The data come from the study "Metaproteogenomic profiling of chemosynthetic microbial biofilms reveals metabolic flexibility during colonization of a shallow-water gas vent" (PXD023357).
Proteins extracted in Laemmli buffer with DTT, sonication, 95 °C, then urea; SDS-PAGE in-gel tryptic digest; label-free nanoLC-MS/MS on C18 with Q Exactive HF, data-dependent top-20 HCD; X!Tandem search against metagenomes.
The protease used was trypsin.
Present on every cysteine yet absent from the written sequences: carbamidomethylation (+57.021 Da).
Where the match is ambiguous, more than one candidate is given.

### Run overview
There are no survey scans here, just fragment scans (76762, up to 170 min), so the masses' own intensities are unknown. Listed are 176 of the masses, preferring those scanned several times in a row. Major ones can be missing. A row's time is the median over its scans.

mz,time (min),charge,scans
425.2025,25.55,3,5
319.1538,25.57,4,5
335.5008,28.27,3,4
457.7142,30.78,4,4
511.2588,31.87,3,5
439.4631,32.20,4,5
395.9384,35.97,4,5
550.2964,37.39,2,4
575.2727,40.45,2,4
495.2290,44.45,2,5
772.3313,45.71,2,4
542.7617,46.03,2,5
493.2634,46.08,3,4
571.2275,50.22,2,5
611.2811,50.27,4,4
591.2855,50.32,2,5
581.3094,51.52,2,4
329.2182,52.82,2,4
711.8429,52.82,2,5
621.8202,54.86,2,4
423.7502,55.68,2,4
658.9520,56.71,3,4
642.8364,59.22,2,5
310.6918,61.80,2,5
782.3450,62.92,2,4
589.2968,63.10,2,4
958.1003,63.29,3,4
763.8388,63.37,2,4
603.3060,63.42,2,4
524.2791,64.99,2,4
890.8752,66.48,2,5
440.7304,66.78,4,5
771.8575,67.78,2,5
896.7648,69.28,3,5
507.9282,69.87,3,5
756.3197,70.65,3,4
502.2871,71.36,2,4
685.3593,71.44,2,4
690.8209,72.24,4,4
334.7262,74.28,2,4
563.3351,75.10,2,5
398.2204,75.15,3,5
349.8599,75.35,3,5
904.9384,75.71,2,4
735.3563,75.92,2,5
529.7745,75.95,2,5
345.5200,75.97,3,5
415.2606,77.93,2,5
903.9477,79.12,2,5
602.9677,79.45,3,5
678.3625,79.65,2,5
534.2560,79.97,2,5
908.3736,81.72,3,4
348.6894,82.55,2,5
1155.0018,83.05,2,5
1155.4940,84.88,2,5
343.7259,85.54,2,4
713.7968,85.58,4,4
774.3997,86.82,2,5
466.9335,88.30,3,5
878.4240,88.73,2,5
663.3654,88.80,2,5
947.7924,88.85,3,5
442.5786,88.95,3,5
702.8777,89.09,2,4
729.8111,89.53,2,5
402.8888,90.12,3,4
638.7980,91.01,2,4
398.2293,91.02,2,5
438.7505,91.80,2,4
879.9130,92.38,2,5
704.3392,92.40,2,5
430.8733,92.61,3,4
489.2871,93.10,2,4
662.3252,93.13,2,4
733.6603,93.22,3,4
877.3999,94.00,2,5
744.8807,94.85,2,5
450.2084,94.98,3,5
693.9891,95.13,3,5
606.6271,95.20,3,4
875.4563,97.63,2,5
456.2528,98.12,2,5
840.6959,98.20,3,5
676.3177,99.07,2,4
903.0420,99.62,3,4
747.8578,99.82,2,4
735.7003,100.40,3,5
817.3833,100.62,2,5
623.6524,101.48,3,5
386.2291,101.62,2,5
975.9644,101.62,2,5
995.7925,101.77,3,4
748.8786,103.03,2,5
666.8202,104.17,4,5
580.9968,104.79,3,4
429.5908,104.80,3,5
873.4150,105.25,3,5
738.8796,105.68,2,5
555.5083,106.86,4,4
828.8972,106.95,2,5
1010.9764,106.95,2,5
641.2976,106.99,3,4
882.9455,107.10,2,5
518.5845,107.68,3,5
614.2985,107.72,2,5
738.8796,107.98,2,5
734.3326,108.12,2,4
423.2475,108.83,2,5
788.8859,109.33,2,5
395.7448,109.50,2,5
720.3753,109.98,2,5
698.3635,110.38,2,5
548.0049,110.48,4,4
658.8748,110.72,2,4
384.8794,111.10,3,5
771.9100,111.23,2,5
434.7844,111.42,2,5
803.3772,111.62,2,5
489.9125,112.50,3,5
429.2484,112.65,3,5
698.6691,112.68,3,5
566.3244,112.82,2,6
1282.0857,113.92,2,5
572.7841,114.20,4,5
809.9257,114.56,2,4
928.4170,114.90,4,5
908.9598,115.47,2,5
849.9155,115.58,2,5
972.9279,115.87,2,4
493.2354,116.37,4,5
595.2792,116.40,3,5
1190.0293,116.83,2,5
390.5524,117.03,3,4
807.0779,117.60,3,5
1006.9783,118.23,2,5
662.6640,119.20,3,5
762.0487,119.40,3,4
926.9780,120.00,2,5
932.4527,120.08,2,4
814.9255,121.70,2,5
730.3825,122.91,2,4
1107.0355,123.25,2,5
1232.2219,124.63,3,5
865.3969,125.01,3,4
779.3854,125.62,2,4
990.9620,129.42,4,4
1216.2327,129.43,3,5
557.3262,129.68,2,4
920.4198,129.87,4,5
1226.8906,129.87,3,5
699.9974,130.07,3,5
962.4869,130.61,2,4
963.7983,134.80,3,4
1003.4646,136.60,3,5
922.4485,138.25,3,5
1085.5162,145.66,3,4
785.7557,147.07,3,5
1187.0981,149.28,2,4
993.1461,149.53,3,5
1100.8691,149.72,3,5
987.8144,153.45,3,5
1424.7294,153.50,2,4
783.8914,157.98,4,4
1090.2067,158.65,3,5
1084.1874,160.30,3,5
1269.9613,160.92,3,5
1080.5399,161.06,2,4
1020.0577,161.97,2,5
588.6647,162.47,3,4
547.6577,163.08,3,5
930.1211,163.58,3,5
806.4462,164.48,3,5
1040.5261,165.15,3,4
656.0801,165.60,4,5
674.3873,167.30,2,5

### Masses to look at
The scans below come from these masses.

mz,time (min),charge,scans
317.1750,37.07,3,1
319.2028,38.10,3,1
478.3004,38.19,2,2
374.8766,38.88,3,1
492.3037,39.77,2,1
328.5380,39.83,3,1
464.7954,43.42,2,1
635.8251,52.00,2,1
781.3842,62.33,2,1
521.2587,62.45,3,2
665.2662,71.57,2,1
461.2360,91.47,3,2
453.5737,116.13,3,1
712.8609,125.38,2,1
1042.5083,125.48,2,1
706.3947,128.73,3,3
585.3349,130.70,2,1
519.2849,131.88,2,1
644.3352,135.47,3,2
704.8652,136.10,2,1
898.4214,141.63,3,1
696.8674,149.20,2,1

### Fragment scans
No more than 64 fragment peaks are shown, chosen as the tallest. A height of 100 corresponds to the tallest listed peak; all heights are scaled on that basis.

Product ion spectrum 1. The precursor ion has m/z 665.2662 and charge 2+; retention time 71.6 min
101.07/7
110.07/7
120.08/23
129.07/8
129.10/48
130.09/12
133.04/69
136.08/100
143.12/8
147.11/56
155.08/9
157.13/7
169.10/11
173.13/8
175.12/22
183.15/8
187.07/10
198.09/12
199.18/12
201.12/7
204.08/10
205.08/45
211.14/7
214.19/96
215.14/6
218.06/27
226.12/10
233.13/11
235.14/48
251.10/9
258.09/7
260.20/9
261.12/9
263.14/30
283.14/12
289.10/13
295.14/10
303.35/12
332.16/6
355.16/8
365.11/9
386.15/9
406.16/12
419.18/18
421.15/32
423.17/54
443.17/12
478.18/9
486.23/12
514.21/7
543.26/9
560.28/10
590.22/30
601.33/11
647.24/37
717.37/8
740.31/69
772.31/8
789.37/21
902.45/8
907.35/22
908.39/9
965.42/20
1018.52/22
What each peak is:
- 205.08: y(2) +AD
- 365.11: y(3) +C
- 590.22: y(6) +PAG
- 647.24: y(7) +G
- 907.35: y(9) +PY
- 263.14: b(2) +YV
- 423.17: b(3) +C
- 740.31: b(6) +PYG
- 908.39: b(8) +PA
- 965.42: b(9) +G
- 187.07: y(2)-H2O
- 235.14: a(2)
- 226.12: internal GPA
- 289.10: internal AGC
- 386.15: internal PAGC
- 421.15: internal CPY
- 478.18: internal CPYG
- 486.23: internal PYGPA
- 543.26: internal PYGPAG
- 133.04: imm(C(cam))
- 136.08: imm(Y)
Candidate peptides:
1) YVCPYGPAGCAD (firm)

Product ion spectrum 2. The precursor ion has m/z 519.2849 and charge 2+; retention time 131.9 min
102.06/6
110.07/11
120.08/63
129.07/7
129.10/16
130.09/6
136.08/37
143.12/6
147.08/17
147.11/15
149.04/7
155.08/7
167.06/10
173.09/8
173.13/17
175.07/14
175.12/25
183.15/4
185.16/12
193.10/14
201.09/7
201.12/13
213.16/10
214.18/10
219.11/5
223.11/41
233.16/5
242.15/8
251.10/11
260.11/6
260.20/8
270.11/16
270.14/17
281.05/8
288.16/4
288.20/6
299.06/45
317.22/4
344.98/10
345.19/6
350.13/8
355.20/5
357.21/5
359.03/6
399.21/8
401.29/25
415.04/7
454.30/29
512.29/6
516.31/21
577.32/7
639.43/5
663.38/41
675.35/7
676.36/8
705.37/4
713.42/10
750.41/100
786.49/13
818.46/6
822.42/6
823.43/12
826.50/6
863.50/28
What each peak is:
- 175.12: y(1) +R
- 288.20: y(2) +L
- 401.29: y(3) +L
- 516.31: y(4) +D
- 663.38: y(5) +F
- 750.41: y(6) +S
- 863.50: y(7) +L
- 175.07: b(2) +SS
- 288.16: b(3) +L
- 270.14: b(3)-H2O
- 147.08: a(2)
- 350.13: internal SFD
- 120.08: imm(F)
Candidate peptides:
1) SSLSFDLLR (firm)
Probably co-isolated: EAFPGDIFYLHSR [z=3] - b(2) 201.09, y(3) 399.21, y(4) 512.29, y(5) 675.35, y(6) 822.42

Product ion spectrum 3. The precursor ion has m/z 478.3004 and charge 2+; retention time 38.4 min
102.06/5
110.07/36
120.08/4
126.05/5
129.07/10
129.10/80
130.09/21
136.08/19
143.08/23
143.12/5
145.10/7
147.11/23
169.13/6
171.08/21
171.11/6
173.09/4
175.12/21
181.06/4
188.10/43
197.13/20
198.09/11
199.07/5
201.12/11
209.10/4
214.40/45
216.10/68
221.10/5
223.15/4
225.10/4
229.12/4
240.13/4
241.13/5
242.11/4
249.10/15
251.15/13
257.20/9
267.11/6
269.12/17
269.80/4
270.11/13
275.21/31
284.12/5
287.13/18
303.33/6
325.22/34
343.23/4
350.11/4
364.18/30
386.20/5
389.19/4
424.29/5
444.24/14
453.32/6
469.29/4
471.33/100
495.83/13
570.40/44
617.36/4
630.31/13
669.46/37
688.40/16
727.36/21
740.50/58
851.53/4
What each peak is:
- 147.11: y(1) +K
- 275.21: y(2) +K
- 471.33: y(4) +PV
- 570.40: y(5) +V
- 669.46: y(6) +V
- 740.50: y(7) +A
- 216.10: b(2) +NT
- 287.13: b(3) +A
- 386.20: b(4) +V
- 129.10: y(1)-H2O
- 130.09: y(1)-NH3
- 257.20: y(2)-H2O
- 453.32: y(4)-H2O
- 198.09: b(2)-H2O
- 199.07: b(2)-NH3
- 269.12: b(3)-H2O
- 270.11: b(3)-NH3
- 188.10: a(2)
- 469.29: p-H2O++
- 143.12: internal AV-CO
- 145.10: internal TA-CO
- 169.13: internal VP-CO
- 171.11: internal AV
- 173.09: internal TA
- 197.13: internal VP
- 325.22: internal PVK
- 424.29: internal VPVK
Candidate peptides:
1) NTAVVPVKK (firm)

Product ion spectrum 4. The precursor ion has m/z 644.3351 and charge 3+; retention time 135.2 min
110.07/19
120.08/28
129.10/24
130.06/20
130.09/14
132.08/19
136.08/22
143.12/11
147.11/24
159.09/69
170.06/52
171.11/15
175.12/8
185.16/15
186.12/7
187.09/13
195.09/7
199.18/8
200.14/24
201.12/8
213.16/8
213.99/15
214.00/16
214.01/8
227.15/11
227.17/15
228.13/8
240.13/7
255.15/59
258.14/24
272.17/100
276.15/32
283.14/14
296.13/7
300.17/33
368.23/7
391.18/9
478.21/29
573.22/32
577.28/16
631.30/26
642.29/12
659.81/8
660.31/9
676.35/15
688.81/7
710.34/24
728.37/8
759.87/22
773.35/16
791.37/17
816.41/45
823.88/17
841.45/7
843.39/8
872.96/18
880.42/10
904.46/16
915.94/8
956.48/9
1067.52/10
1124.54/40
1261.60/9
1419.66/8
What each peak is: nothing assigned
Candidate peptides: no peptide assigned

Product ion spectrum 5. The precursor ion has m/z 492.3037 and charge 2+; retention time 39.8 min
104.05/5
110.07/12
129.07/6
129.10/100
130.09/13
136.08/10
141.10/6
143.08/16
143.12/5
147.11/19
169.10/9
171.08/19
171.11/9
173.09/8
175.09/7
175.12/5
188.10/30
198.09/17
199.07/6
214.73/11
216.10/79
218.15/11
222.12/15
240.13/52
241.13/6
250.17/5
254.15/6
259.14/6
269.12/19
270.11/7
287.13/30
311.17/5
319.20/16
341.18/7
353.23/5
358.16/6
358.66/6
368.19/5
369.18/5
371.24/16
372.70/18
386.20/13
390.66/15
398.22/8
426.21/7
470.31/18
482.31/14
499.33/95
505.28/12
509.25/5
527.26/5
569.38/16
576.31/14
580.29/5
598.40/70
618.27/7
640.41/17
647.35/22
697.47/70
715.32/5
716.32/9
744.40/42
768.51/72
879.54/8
What each peak is:
- 147.11: y(1) +K
- 499.33: y(4) +PVR
- 250.17: y(4)++
- 598.40: y(5) +V
- 697.47: y(6) +V
- 768.51: y(7) +A
- 216.10: b(2) +NT
- 287.13: b(3) +A
- 386.20: b(4) +V
- 129.10: y(1)-H2O
- 130.09: y(1)-NH3
- 482.31: y(4)-NH3
- 198.09: b(2)-H2O
- 199.07: b(2)-NH3
- 269.12: b(3)-H2O
- 270.11: b(3)-NH3
- 368.19: b(4)-H2O
- 369.18: b(4)-NH3
- 188.10: a(2)
- 259.14: a(3)
- 143.12: internal AV-CO
- 171.11: internal AV
- 173.09: internal TA
- 353.23: internal PVR
Candidate peptides:
1) NTAVVPVRK (firm)

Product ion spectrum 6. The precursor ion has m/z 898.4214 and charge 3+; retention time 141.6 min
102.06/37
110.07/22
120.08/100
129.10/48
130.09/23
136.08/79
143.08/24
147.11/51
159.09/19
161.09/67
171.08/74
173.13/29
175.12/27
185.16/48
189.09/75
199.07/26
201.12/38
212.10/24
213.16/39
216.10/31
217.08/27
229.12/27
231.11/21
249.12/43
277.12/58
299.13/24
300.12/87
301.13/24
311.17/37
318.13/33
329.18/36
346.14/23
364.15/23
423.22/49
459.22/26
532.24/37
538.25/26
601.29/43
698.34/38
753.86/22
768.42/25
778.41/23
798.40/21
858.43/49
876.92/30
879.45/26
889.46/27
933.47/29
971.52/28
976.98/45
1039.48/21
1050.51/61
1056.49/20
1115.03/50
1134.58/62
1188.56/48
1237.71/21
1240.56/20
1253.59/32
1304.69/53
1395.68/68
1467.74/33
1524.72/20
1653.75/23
What each peak is:
- 175.12: y(1) +R
- 778.41: y(6)
- 879.45: y(7) +T
- 1039.48: y(8) +C
- 1240.56: y(10) +SN
- 213.16: b(2) +IV
- 185.16: a(2)
- 120.08: imm(F)
- 136.08: imm(Y)
Candidate peptides:
1) IVIDGNYFPACSNSNCTDDFILR via the M+2 peak (fair)

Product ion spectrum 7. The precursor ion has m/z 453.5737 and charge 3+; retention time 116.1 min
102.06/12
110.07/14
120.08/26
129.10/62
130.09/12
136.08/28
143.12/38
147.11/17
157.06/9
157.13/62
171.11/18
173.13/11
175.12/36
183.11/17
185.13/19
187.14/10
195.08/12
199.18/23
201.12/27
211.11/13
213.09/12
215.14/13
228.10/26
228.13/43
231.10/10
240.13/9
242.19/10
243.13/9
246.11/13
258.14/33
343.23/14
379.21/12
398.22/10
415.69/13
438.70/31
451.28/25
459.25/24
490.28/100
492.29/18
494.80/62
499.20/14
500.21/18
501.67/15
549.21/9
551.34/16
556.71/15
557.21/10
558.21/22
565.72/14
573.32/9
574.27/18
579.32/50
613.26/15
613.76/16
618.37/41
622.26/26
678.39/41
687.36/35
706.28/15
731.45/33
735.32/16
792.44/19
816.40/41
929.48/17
What each peak is:
- 175.12: y(1) +R
- 459.25: y(3) +FH
- 574.27: y(4) +D
- 687.36: y(5) +L
- 816.40: y(6) +E
- 929.48: y(7) +L
- 185.13: b(2) +AL
- 157.13: a(2)
- 102.06: imm(E)
- 110.07: imm(H)
- 120.08: imm(F)
Candidate peptides:
1) ALSSALELDFHR (firm)

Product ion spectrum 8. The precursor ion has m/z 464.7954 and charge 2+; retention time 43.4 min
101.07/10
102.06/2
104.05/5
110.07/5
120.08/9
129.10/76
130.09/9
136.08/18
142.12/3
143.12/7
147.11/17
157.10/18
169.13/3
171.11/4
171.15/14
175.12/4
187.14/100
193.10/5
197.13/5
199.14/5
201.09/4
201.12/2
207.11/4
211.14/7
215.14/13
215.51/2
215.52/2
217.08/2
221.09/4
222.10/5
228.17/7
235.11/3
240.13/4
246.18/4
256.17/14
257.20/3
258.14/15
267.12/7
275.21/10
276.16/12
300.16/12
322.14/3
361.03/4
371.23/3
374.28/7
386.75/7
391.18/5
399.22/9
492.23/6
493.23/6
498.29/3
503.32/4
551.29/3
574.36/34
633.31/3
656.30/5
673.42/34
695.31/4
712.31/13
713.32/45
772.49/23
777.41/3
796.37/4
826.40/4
What each peak is:
- 147.11: y(1) +K
- 275.21: y(2) +K
- 374.28: y(3) +V
- 503.32: y(4) +E
- 574.36: y(5) +A
- 673.42: y(6) +V
- 772.49: y(7) +V
- 386.75: y(7)++
- 157.10: b(2) +GV
- 256.17: b(3) +V
- 130.09: y(1)-NH3
- 257.20: y(2)-H2O
- 129.10: a(2)
- 228.17: a(3)
- 300.16: internal VAE
- 399.22: internal VVAE
- 102.06: imm(E)
Candidate peptides:
1) GVVVAEVKK (firm)

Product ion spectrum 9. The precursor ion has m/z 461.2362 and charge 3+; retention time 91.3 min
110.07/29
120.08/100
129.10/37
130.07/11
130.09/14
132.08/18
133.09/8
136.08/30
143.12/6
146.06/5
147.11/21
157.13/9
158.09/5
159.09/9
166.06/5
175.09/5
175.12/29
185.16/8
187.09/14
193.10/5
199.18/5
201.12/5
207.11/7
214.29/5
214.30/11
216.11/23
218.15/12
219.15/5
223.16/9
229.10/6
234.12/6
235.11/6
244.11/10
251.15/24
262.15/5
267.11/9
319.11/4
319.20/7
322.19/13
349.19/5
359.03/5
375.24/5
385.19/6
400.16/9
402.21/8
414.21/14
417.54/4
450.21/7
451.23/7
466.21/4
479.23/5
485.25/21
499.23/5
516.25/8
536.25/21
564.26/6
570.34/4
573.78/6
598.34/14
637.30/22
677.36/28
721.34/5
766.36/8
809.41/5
What each peak is:
- 147.11: y(1) +K
- 218.15: y(2) +A
- 319.20: y(3) +T
- 479.23: y(4) +C
- 536.25: y(5) +G
- 637.30: y(6) +T
- 251.15: b(2) +LH
- 414.21: b(3) +Y
- 485.25: b(4) +A
- 598.34: b(5) +L
- 129.10: y(1)-H2O
- 130.09: y(1)-NH3
- 201.12: y(2)-NH3
- 766.36: y(7)-H2O
- 234.12: b(4)-H2O++
- 573.78: b(10)-H2O++
- 223.16: a(2)
- 570.34: a(5)
- 207.11: internal YA-CO
- 235.11: internal YA
- 319.11: internal TGC
- 110.07: imm(H)
- 120.08: imm(F)
- 136.08: imm(Y)
Candidate peptides:
1) LHYALFTGCTAK (firm)

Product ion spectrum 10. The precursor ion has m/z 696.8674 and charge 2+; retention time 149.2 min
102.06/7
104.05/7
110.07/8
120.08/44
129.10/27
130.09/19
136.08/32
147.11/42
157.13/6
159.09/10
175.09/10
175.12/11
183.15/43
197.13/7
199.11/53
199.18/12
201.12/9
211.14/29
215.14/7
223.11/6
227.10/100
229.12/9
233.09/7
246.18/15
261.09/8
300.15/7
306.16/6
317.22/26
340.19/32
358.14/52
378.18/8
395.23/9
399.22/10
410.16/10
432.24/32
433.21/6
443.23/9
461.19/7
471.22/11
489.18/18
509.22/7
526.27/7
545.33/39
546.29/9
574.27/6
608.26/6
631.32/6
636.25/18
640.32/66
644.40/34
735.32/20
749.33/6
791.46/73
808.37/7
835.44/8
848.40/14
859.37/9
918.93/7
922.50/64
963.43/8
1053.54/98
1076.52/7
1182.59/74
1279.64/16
What each peak is:
- 147.11: y(1) +K
- 246.18: y(2) +V
- 317.22: y(3) +A
- 432.24: y(4) +D
- 545.33: y(5) +I
- 644.40: y(6) +V
- 791.46: y(7) +F
- 922.50: y(8) +M
- 1053.54: y(9) +M
- 1182.59: y(10) +E
- 1279.64: y(11) +P
- 640.32: y(11)++
- 211.14: b(2) +LP
- 340.19: b(3) +E
- 471.22: b(4) +M
- 749.33: b(6) +MF
- 848.40: b(7) +V
- 1076.52: b(9) +ID
- 129.10: y(1)-H2O
- 130.09: y(1)-NH3
- 631.32: y(11)-H2O++
- 183.15: a(2)
- 443.23: a(4)
- 199.11: internal PE-CO
- 201.12: internal ID-CO
- 227.10: internal PE
- 229.12: internal ID
- 233.09: internal EM-CO
- 261.09: internal EM
- 300.15: internal IDA
- 358.14: internal PEM
- 378.18: internal MFV
- 399.22: internal VIDA
- 410.16: internal MMF
- 489.18: internal PEMM
- 509.22: internal MMFV
- 636.25: internal PEMMF
- 735.32: internal PEMMFV
- 102.06: imm(E)
- 104.05: imm(M)
- 120.08: imm(F)
Candidate peptides:
1) LPEMMFVIDAVK (firm)

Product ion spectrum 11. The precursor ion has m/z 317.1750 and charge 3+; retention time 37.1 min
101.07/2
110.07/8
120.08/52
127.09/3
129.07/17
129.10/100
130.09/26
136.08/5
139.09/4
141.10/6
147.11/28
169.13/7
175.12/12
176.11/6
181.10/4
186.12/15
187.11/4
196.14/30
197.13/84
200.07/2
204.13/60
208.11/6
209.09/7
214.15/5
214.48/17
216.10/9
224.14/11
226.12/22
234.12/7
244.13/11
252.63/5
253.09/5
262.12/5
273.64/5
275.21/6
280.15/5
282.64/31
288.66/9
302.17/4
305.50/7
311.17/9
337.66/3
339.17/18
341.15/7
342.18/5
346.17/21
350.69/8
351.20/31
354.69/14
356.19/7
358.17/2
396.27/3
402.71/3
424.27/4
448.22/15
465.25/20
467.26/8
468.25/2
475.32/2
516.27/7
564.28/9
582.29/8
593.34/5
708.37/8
What each peak is:
- 147.11: y(1) +K
- 204.13: y(2) +G
- 351.20: y(3) +F
- 176.11: y(3)++
- 465.25: y(4) +N
- 593.34: y(5) +K
- 708.37: y(6) +D
- 354.69: y(6)++
- 129.10: y(1)-H2O
- 130.09: y(1)-NH3
- 186.12: y(2)-H2O
- 187.11: y(2)-NH3
- 448.22: y(4)-NH3
- 288.66: y(5)-NH3++
- 346.17: y(6)-NH3++
- 402.71: y(7)-NH3++
- 224.14: b(2)-H2O
- 339.17: b(3)-H2O
- 467.26: b(4)-H2O
- 468.25: b(4)-NH3
- 582.29: b(5)-NH3
- 101.07: a(1)
- 214.15: a(2)
- 311.17: p-H2O+++
- 234.12: internal NF-CO
- 244.13: internal DK
- 262.12: internal NF
- 358.17: internal DKN
- 120.08: imm(F)
Candidate peptides:
1) QIDKNFGK (firm)

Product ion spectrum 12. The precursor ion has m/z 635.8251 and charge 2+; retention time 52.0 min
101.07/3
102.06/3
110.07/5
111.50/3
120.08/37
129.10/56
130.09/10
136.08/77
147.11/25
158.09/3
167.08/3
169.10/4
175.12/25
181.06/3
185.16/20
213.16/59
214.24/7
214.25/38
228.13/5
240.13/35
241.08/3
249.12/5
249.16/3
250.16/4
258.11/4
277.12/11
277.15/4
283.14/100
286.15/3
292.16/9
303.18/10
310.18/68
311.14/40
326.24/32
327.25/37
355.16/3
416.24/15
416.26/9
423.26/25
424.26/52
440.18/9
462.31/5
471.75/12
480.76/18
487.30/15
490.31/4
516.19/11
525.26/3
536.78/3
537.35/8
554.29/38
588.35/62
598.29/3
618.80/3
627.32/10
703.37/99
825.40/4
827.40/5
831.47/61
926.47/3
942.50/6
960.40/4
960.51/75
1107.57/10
What each peak is:
- 175.12: y(1) +R
- 303.18: y(2) +Q
- 416.26: y(3) +L
- 487.30: y(4) +A
- 588.35: y(5) +T
- 703.37: y(6) +D
- 831.47: y(7) +K
- 416.24: y(7)++
- 960.51: y(8) +E
- 480.76: y(8)++
- 1107.57: y(9) +F
- 554.29: y(9)++
- 311.14: b(2) +YF
- 440.18: b(3) +E
- 158.09: y(1)-NH3
- 286.15: y(2)-NH3
- 942.50: y(8)-H2O
- 471.75: y(8)-H2O++
- 283.14: a(2)
- 249.12: internal FE-CO
- 277.12: internal FE
- 101.07: imm(Q)
- 102.06: imm(E)
- 120.08: imm(F)
- 136.08: imm(Y)
Candidate peptides:
1) YFEKDTALQR (firm)

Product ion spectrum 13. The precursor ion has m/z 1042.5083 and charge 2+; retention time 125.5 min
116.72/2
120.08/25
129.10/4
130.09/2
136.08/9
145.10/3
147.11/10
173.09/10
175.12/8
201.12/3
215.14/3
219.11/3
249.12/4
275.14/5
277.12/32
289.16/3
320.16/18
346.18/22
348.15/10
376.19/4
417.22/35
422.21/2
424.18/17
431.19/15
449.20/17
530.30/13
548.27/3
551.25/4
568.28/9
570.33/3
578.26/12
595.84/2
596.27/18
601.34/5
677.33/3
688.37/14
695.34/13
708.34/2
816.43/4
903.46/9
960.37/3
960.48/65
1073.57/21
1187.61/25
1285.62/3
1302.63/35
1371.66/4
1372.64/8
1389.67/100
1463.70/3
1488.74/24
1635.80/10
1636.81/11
What each peak is:
- 175.12: y(1) +R
- 289.16: y(3) +GG
- 346.18: y(4) +G
- 417.22: y(5) +A
- 530.30: y(6) +I
- 601.34: y(7) +A
- 688.37: y(8) +S
- 816.43: y(9) +Q
- 903.46: y(10) +S
- 960.48: y(11) +G
- 1073.57: y(12) +I
- 1187.61: y(13) +N
- 1302.63: y(14) +D
- 1389.67: y(15) +S
- 1488.74: y(16) +V
- 1635.80: y(17) +F
- 173.09: b(2) +TA
- 320.16: b(3) +F
- 449.20: b(4) +E
- 596.27: b(5) +F
- 695.34: b(6) +V
- 1285.62: y(14)-NH3
- 1371.66: y(15)-H2O
- 1372.64: y(15)-NH3
- 431.19: b(4)-H2O
- 578.26: b(5)-H2O
- 677.33: b(6)-H2O
- 145.10: a(2)
- 568.28: a(5)
- 219.11: internal AF
- 249.12: internal FE-CO
- 277.12: internal FE
- 348.15: internal AFE
- 376.19: internal EFV
- 424.18: internal FEF
- 120.08: imm(F)
- 1636.81: y(17) iso1
Candidate peptides:
1) TAFEFVSDNIGSQSAIAGGGR (firm)

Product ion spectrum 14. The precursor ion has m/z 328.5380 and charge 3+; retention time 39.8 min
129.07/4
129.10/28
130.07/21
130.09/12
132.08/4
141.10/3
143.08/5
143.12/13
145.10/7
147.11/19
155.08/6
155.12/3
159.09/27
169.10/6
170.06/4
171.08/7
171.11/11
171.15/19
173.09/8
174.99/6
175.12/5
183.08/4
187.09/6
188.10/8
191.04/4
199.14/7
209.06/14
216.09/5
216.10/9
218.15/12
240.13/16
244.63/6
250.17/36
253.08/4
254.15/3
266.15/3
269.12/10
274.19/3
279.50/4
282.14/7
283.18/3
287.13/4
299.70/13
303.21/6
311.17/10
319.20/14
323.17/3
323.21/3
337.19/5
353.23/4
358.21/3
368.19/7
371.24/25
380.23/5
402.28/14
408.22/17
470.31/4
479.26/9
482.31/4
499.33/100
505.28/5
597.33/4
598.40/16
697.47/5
Same neutral mass as scan 5, in a different charge state and at about the same time. Shared peaks include that scan's b(2), b(3), y(1), y(4), y(4)++, y(5) and y(6).
What each peak is:
- 147.11: y(1) +K
- 303.21: y(2) +R
- 402.28: y(3) +V
- 499.33: y(4) +P
- 250.17: y(4)++
- 598.40: y(5) +V
- 299.70: y(5)++
- 697.47: y(6) +V
- 216.10: b(2) +NT
- 287.13: b(3) +A
- 129.10: y(1)-H2O
- 130.09: y(1)-NH3
- 482.31: y(4)-NH3
- 269.12: b(3)-H2O
- 368.19: b(4)-H2O
- 188.10: a(2)
- 353.23: internal PVR
Candidate peptides:
1) NTAVVPVRK (firm)

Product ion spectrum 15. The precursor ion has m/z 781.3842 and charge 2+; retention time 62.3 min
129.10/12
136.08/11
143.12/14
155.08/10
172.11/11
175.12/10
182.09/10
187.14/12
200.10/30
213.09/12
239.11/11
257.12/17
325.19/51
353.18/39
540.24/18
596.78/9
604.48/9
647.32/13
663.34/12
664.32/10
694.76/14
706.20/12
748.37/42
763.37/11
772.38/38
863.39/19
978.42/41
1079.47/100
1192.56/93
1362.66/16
What each peak is: nothing assigned
Candidate peptides: unassigned

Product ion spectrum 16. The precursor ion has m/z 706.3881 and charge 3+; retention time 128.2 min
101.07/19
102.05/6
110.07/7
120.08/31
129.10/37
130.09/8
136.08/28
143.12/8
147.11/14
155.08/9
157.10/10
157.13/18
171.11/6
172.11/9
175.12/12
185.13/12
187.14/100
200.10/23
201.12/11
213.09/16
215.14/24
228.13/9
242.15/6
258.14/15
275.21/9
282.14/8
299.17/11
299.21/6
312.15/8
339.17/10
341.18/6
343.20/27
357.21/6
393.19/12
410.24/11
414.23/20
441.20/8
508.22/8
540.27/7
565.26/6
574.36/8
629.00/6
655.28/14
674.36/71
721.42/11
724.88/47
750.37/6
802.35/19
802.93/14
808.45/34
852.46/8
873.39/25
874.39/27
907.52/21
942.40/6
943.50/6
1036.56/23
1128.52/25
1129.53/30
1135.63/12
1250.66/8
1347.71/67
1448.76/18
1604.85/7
What each peak is:
- 147.11: y(1) +K
- 275.21: y(2) +K
- 574.36: y(5) +GEI
- 721.42: y(6) +F
- 808.45: y(7) +S
- 907.52: y(8) +V
- 1036.56: y(9) +E
- 1135.63: y(10) +V
- 1250.66: y(11) +D
- 1347.71: y(12) +P
- 674.36: y(12)++
- 1448.76: y(13) +T
- 724.88: y(13)++
- 1604.85: y(15) +GV
- 802.93: y(15)++
- 852.46: y(16)++ +V
- 215.14: b(2) +TI
- 343.20: b(3) +Q
- 414.23: b(4) +A
- 129.10: y(1)-H2O
- 130.09: y(1)-NH3
- 943.50: y(18)-NH3++
- 187.14: a(2)
- 143.12: internal AV-CO
- 157.10: internal VG
- 171.11: internal AV
- 172.11: internal QA-CO
- 200.10: internal QA
- 201.12: internal VT
- 213.09: internal PD
- 228.13: internal AVG
- 242.15: internal IQ
- 258.14: internal GVT
- 299.17: internal QAV
- 312.15: internal PDV
- 357.21: internal VGVT
- 441.20: internal PDVE
- 540.27: internal PDVEV
- 101.07: imm(Q)
- 102.05: imm(E)
- 120.08: imm(F)
Candidate peptides:
1) TIQAVGVTPDVEVSFGEIKK (firm)

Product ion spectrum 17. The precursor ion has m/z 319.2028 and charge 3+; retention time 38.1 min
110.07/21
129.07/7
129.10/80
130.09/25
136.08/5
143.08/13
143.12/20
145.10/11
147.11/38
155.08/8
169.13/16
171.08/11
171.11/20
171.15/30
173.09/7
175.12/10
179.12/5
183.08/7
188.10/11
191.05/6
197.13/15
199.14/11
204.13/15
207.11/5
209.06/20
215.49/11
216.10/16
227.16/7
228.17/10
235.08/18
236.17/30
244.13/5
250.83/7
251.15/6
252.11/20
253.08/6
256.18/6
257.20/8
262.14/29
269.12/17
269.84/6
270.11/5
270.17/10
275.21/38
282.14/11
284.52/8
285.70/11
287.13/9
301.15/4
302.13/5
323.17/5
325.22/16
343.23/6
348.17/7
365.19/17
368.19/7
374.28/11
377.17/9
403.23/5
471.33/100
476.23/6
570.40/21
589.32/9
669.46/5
Same neutral mass as scan 3, at another charge and at about the same time. Shared peaks include scan 3's b(2), b(3), y(1), y(2), y(4), y(5) and y(6).
What each peak is:
- 147.11: y(1) +K
- 275.21: y(2) +K
- 374.28: y(3) +V
- 471.33: y(4) +P
- 236.17: y(4)++
- 570.40: y(5) +V
- 285.70: y(5)++
- 669.46: y(6) +V
- 216.10: b(2) +NT
- 287.13: b(3) +A
- 129.10: y(1)-H2O
- 130.09: y(1)-NH3
- 257.20: y(2)-H2O
- 269.12: b(3)-H2O
- 270.11: b(3)-NH3
- 368.19: b(4)-H2O
- 188.10: a(2)
- 325.22: internal PVK
Candidate peptides:
1) NTAVVPVKK (firm)

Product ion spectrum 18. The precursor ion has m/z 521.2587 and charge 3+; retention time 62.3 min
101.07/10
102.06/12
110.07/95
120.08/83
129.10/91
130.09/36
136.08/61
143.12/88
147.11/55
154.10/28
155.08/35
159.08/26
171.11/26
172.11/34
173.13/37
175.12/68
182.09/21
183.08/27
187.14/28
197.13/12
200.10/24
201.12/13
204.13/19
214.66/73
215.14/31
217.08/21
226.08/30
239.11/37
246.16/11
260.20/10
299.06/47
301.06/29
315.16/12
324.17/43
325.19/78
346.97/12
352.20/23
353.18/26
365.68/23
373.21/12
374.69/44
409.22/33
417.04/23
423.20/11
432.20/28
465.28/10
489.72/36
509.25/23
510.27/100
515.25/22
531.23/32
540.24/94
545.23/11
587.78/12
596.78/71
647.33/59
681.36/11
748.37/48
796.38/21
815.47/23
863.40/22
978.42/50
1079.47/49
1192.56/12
What each peak is: nothing assigned
Candidate peptides: unassigned

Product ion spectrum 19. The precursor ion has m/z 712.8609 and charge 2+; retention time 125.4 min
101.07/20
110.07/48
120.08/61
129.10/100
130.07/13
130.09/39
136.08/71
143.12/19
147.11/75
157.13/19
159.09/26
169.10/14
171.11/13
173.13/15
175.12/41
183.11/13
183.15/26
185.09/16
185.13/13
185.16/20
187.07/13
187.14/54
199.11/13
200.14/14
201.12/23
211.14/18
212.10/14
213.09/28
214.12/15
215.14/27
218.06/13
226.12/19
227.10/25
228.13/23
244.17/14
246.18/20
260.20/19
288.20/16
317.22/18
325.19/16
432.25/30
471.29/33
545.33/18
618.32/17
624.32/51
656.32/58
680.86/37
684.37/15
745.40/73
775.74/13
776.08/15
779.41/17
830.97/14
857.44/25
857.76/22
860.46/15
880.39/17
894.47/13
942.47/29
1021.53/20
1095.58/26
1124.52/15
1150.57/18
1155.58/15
Compared with scan 10, this peptide measures about 31.99 Da heavier. Shared peaks include scan 10's b(2), y(1), y(2), y(3), y(4) and y(5). Moved by the same mass, divided by the ion's charge: scan 10's b(7) to 880.39, y(11)++ to 656.32.
What each peak is:
- 147.11: y(1) +K
- 246.18: y(2) +V
- 317.22: y(3) +A
- 432.25: y(4) +D
- 545.33: y(5) +I
- 656.32: y(11)++
- 211.14: b(2) +LP
- 880.39: b(7)
- 129.10: y(1)-H2O
- 130.09: y(1)-NH3
- 1021.53: y(9)-CH4SO
- 1150.57: y(10)-CH4SO
- 624.32: y(11)-CH4SO++
- 183.15: a(2)
- 680.86: p-CH4SO++
- 120.08: imm(F)
Candidate peptides:
1) LPEM[+15.9949]M[+15.9949]FVIDAVK (firm)

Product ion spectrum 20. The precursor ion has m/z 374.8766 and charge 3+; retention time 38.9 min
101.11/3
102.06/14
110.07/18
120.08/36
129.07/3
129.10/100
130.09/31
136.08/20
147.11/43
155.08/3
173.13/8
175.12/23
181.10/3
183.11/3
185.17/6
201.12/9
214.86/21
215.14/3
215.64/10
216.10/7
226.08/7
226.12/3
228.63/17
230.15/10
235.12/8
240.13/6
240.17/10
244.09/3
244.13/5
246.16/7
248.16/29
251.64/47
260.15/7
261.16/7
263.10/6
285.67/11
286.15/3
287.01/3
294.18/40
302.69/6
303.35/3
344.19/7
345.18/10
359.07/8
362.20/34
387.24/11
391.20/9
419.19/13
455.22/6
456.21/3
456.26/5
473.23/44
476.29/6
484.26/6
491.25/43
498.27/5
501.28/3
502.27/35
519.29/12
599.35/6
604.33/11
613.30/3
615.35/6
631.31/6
What each peak is:
- 147.11: y(1) +K
- 248.16: y(2) +T
- 362.20: y(3) +N
- 491.25: y(4) +E
- 604.33: y(5) +L
- 129.10: b(2)++ +KK
- 519.29: b(4) +FD
- 260.15: b(4)++
- 130.09: y(1)-NH3
- 230.15: y(2)-H2O
- 344.19: y(3)-H2O
- 345.18: y(3)-NH3
- 473.23: y(4)-H2O
- 240.17: b(2)-NH3
- 387.24: b(3)-NH3
- 501.28: b(4)-H2O
- 502.27: b(4)-NH3
- 251.64: b(4)-NH3++
- 615.35: b(5)-NH3
- 101.11: a(1)
- 216.10: internal NT
- 226.08: internal EN-H2O
- 244.09: internal EN
- 263.10: internal FD
- 391.20: internal KFD
- 102.06: imm(E)
- 120.08: imm(F)
Candidate peptides:
1) KKFDLENTK (firm)

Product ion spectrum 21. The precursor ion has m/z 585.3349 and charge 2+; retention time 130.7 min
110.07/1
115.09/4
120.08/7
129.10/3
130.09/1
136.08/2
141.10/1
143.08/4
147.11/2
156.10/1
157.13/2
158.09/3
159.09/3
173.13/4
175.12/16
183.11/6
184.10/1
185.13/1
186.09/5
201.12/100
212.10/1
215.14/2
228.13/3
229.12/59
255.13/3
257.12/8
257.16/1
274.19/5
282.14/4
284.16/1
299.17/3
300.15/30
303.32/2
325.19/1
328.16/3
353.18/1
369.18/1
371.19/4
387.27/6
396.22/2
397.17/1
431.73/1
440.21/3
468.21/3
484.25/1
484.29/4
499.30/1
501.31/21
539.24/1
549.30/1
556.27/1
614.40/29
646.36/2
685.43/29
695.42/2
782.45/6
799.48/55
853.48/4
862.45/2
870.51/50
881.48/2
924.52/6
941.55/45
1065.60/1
What each peak is:
- 175.12: y(1) +R
- 274.19: y(2) +V
- 387.27: y(3) +L
- 501.31: y(4) +N
- 614.40: y(5) +L
- 685.43: y(6) +A
- 799.48: y(7) +N
- 870.51: y(8) +A
- 941.55: y(9) +A
- 229.12: b(2) +DL
- 300.15: b(3) +A
- 371.19: b(4) +A
- 556.27: b(6) +NA
- 158.09: y(1)-NH3
- 257.16: y(2)-NH3
- 484.29: y(4)-NH3
- 782.45: y(7)-NH3
- 853.48: y(8)-NH3
- 924.52: y(9)-NH3
- 282.14: b(3)-H2O
- 353.18: b(4)-H2O
- 468.21: b(5)-NH3
- 539.24: b(6)-NH3
- 201.12: a(2)
- 115.09: internal AA-CO
- 143.08: internal AA
- 157.13: internal LA-CO
- 185.13: internal LA
- 186.09: internal AN
- 228.13: internal LN
- 257.12: internal AAN
- 299.17: internal NAL
- 328.16: internal AANA
Candidate peptides:
1) DLAANALNLVR (firm)

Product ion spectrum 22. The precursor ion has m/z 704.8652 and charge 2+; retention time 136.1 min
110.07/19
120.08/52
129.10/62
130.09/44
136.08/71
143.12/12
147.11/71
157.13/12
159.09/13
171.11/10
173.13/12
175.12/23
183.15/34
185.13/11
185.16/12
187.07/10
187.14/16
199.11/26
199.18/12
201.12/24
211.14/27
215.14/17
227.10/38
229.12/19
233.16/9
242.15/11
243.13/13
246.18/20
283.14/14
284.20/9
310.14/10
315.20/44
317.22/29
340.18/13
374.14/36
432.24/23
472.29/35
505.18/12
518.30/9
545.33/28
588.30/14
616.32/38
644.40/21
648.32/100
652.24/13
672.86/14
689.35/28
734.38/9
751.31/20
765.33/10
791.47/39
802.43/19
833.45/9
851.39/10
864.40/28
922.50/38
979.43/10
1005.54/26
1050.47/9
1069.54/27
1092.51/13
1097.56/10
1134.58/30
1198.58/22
Against scan 19, the neutral mass is about 15.99 Da lighter. Recurring here: that scan's b(2), y(1), y(2), y(3), y(4) and y(5). Moved by the same mass, divided by the ion's charge: that scan's b(7) to 864.40, y(11)++ to 648.32.
What each peak is:
- 147.11: y(1) +K
- 246.18: y(2) +V
- 317.22: y(3) +A
- 432.24: y(4) +D
- 545.33: y(5) +I
- 644.40: y(6) +V
- 791.47: y(7) +F
- 922.50: y(8) +M
- 1069.54: y(9) +M[+15.9949]
- 1198.58: y(10) +E
- 648.32: y(11)++ +P
- 211.14: b(2) +LP
- 340.18: b(3) +E
- 765.33: b(6) +M[+15.9949]MF
- 864.40: b(7) +V
- 1092.51: b(9) +ID
- 129.10: y(1)-H2O
- 130.09: y(1)-NH3
- 1005.54: y(9)-CH4SO
- 1134.58: y(10)-CH4SO
- 616.32: y(11)-CH4SO++
- 183.15: a(2)
- 672.86: p-CH4SO++
- 143.12: internal AV-CO
- 171.11: internal AV
- 187.07: internal DA
- 199.11: internal PE-CO
- 201.12: internal ID-CO
- 227.10: internal PE
- 229.12: internal ID
- 374.14: internal PEM[+15.9949]
- 505.18: internal PEM[+15.9949]M
- 652.24: internal PEM[+15.9949]MF
- 751.31: internal PEM[+15.9949]MFV
- 120.08: imm(F)
Candidate peptides:
1) LPEM[+15.9949]MFVIDAVK (firm)
Probably co-isolated: ALGLYM[+15.9949]NMADDVLTTGDPAK [z=3] - b(2) 185.13, b(3) 242.15, y(3) 315.20, b(5) 518.30, y(6) 588.30, y(7) 689.35, y(8) 802.43

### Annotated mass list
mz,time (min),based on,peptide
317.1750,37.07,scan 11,QIDKNFGK
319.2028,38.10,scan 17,NTAVVPVKK
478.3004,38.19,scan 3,NTAVVPVKK
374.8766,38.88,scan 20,KKFDLENTK
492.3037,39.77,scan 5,NTAVVPVRK
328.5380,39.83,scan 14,NTAVVPVRK
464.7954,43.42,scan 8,GVVVAEVKK
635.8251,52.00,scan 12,YFEKDTALQR
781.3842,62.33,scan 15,unassigned
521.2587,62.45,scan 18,unassigned
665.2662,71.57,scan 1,YVCPYGPAGCAD
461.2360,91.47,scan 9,LHYALFTGCTAK
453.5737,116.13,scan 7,ALSSALELDFHR
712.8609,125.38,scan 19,LPEM[+15.9949]M[+15.9949]FVIDAVK
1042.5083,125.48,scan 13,TAFEFVSDNIGSQSAIAGGGR
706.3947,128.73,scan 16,TIQAVGVTPDVEVSFGEIKK
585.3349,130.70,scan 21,DLAANALNLVR
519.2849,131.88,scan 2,SSLSFDLLR
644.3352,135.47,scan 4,unassigned
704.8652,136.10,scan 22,LPEM[+15.9949]MFVIDAVK
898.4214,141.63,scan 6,IVIDGNYFPACSNSNCTDDFILR via the M+2 peak (uncertain)
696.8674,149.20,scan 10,LPEMMFVIDAVK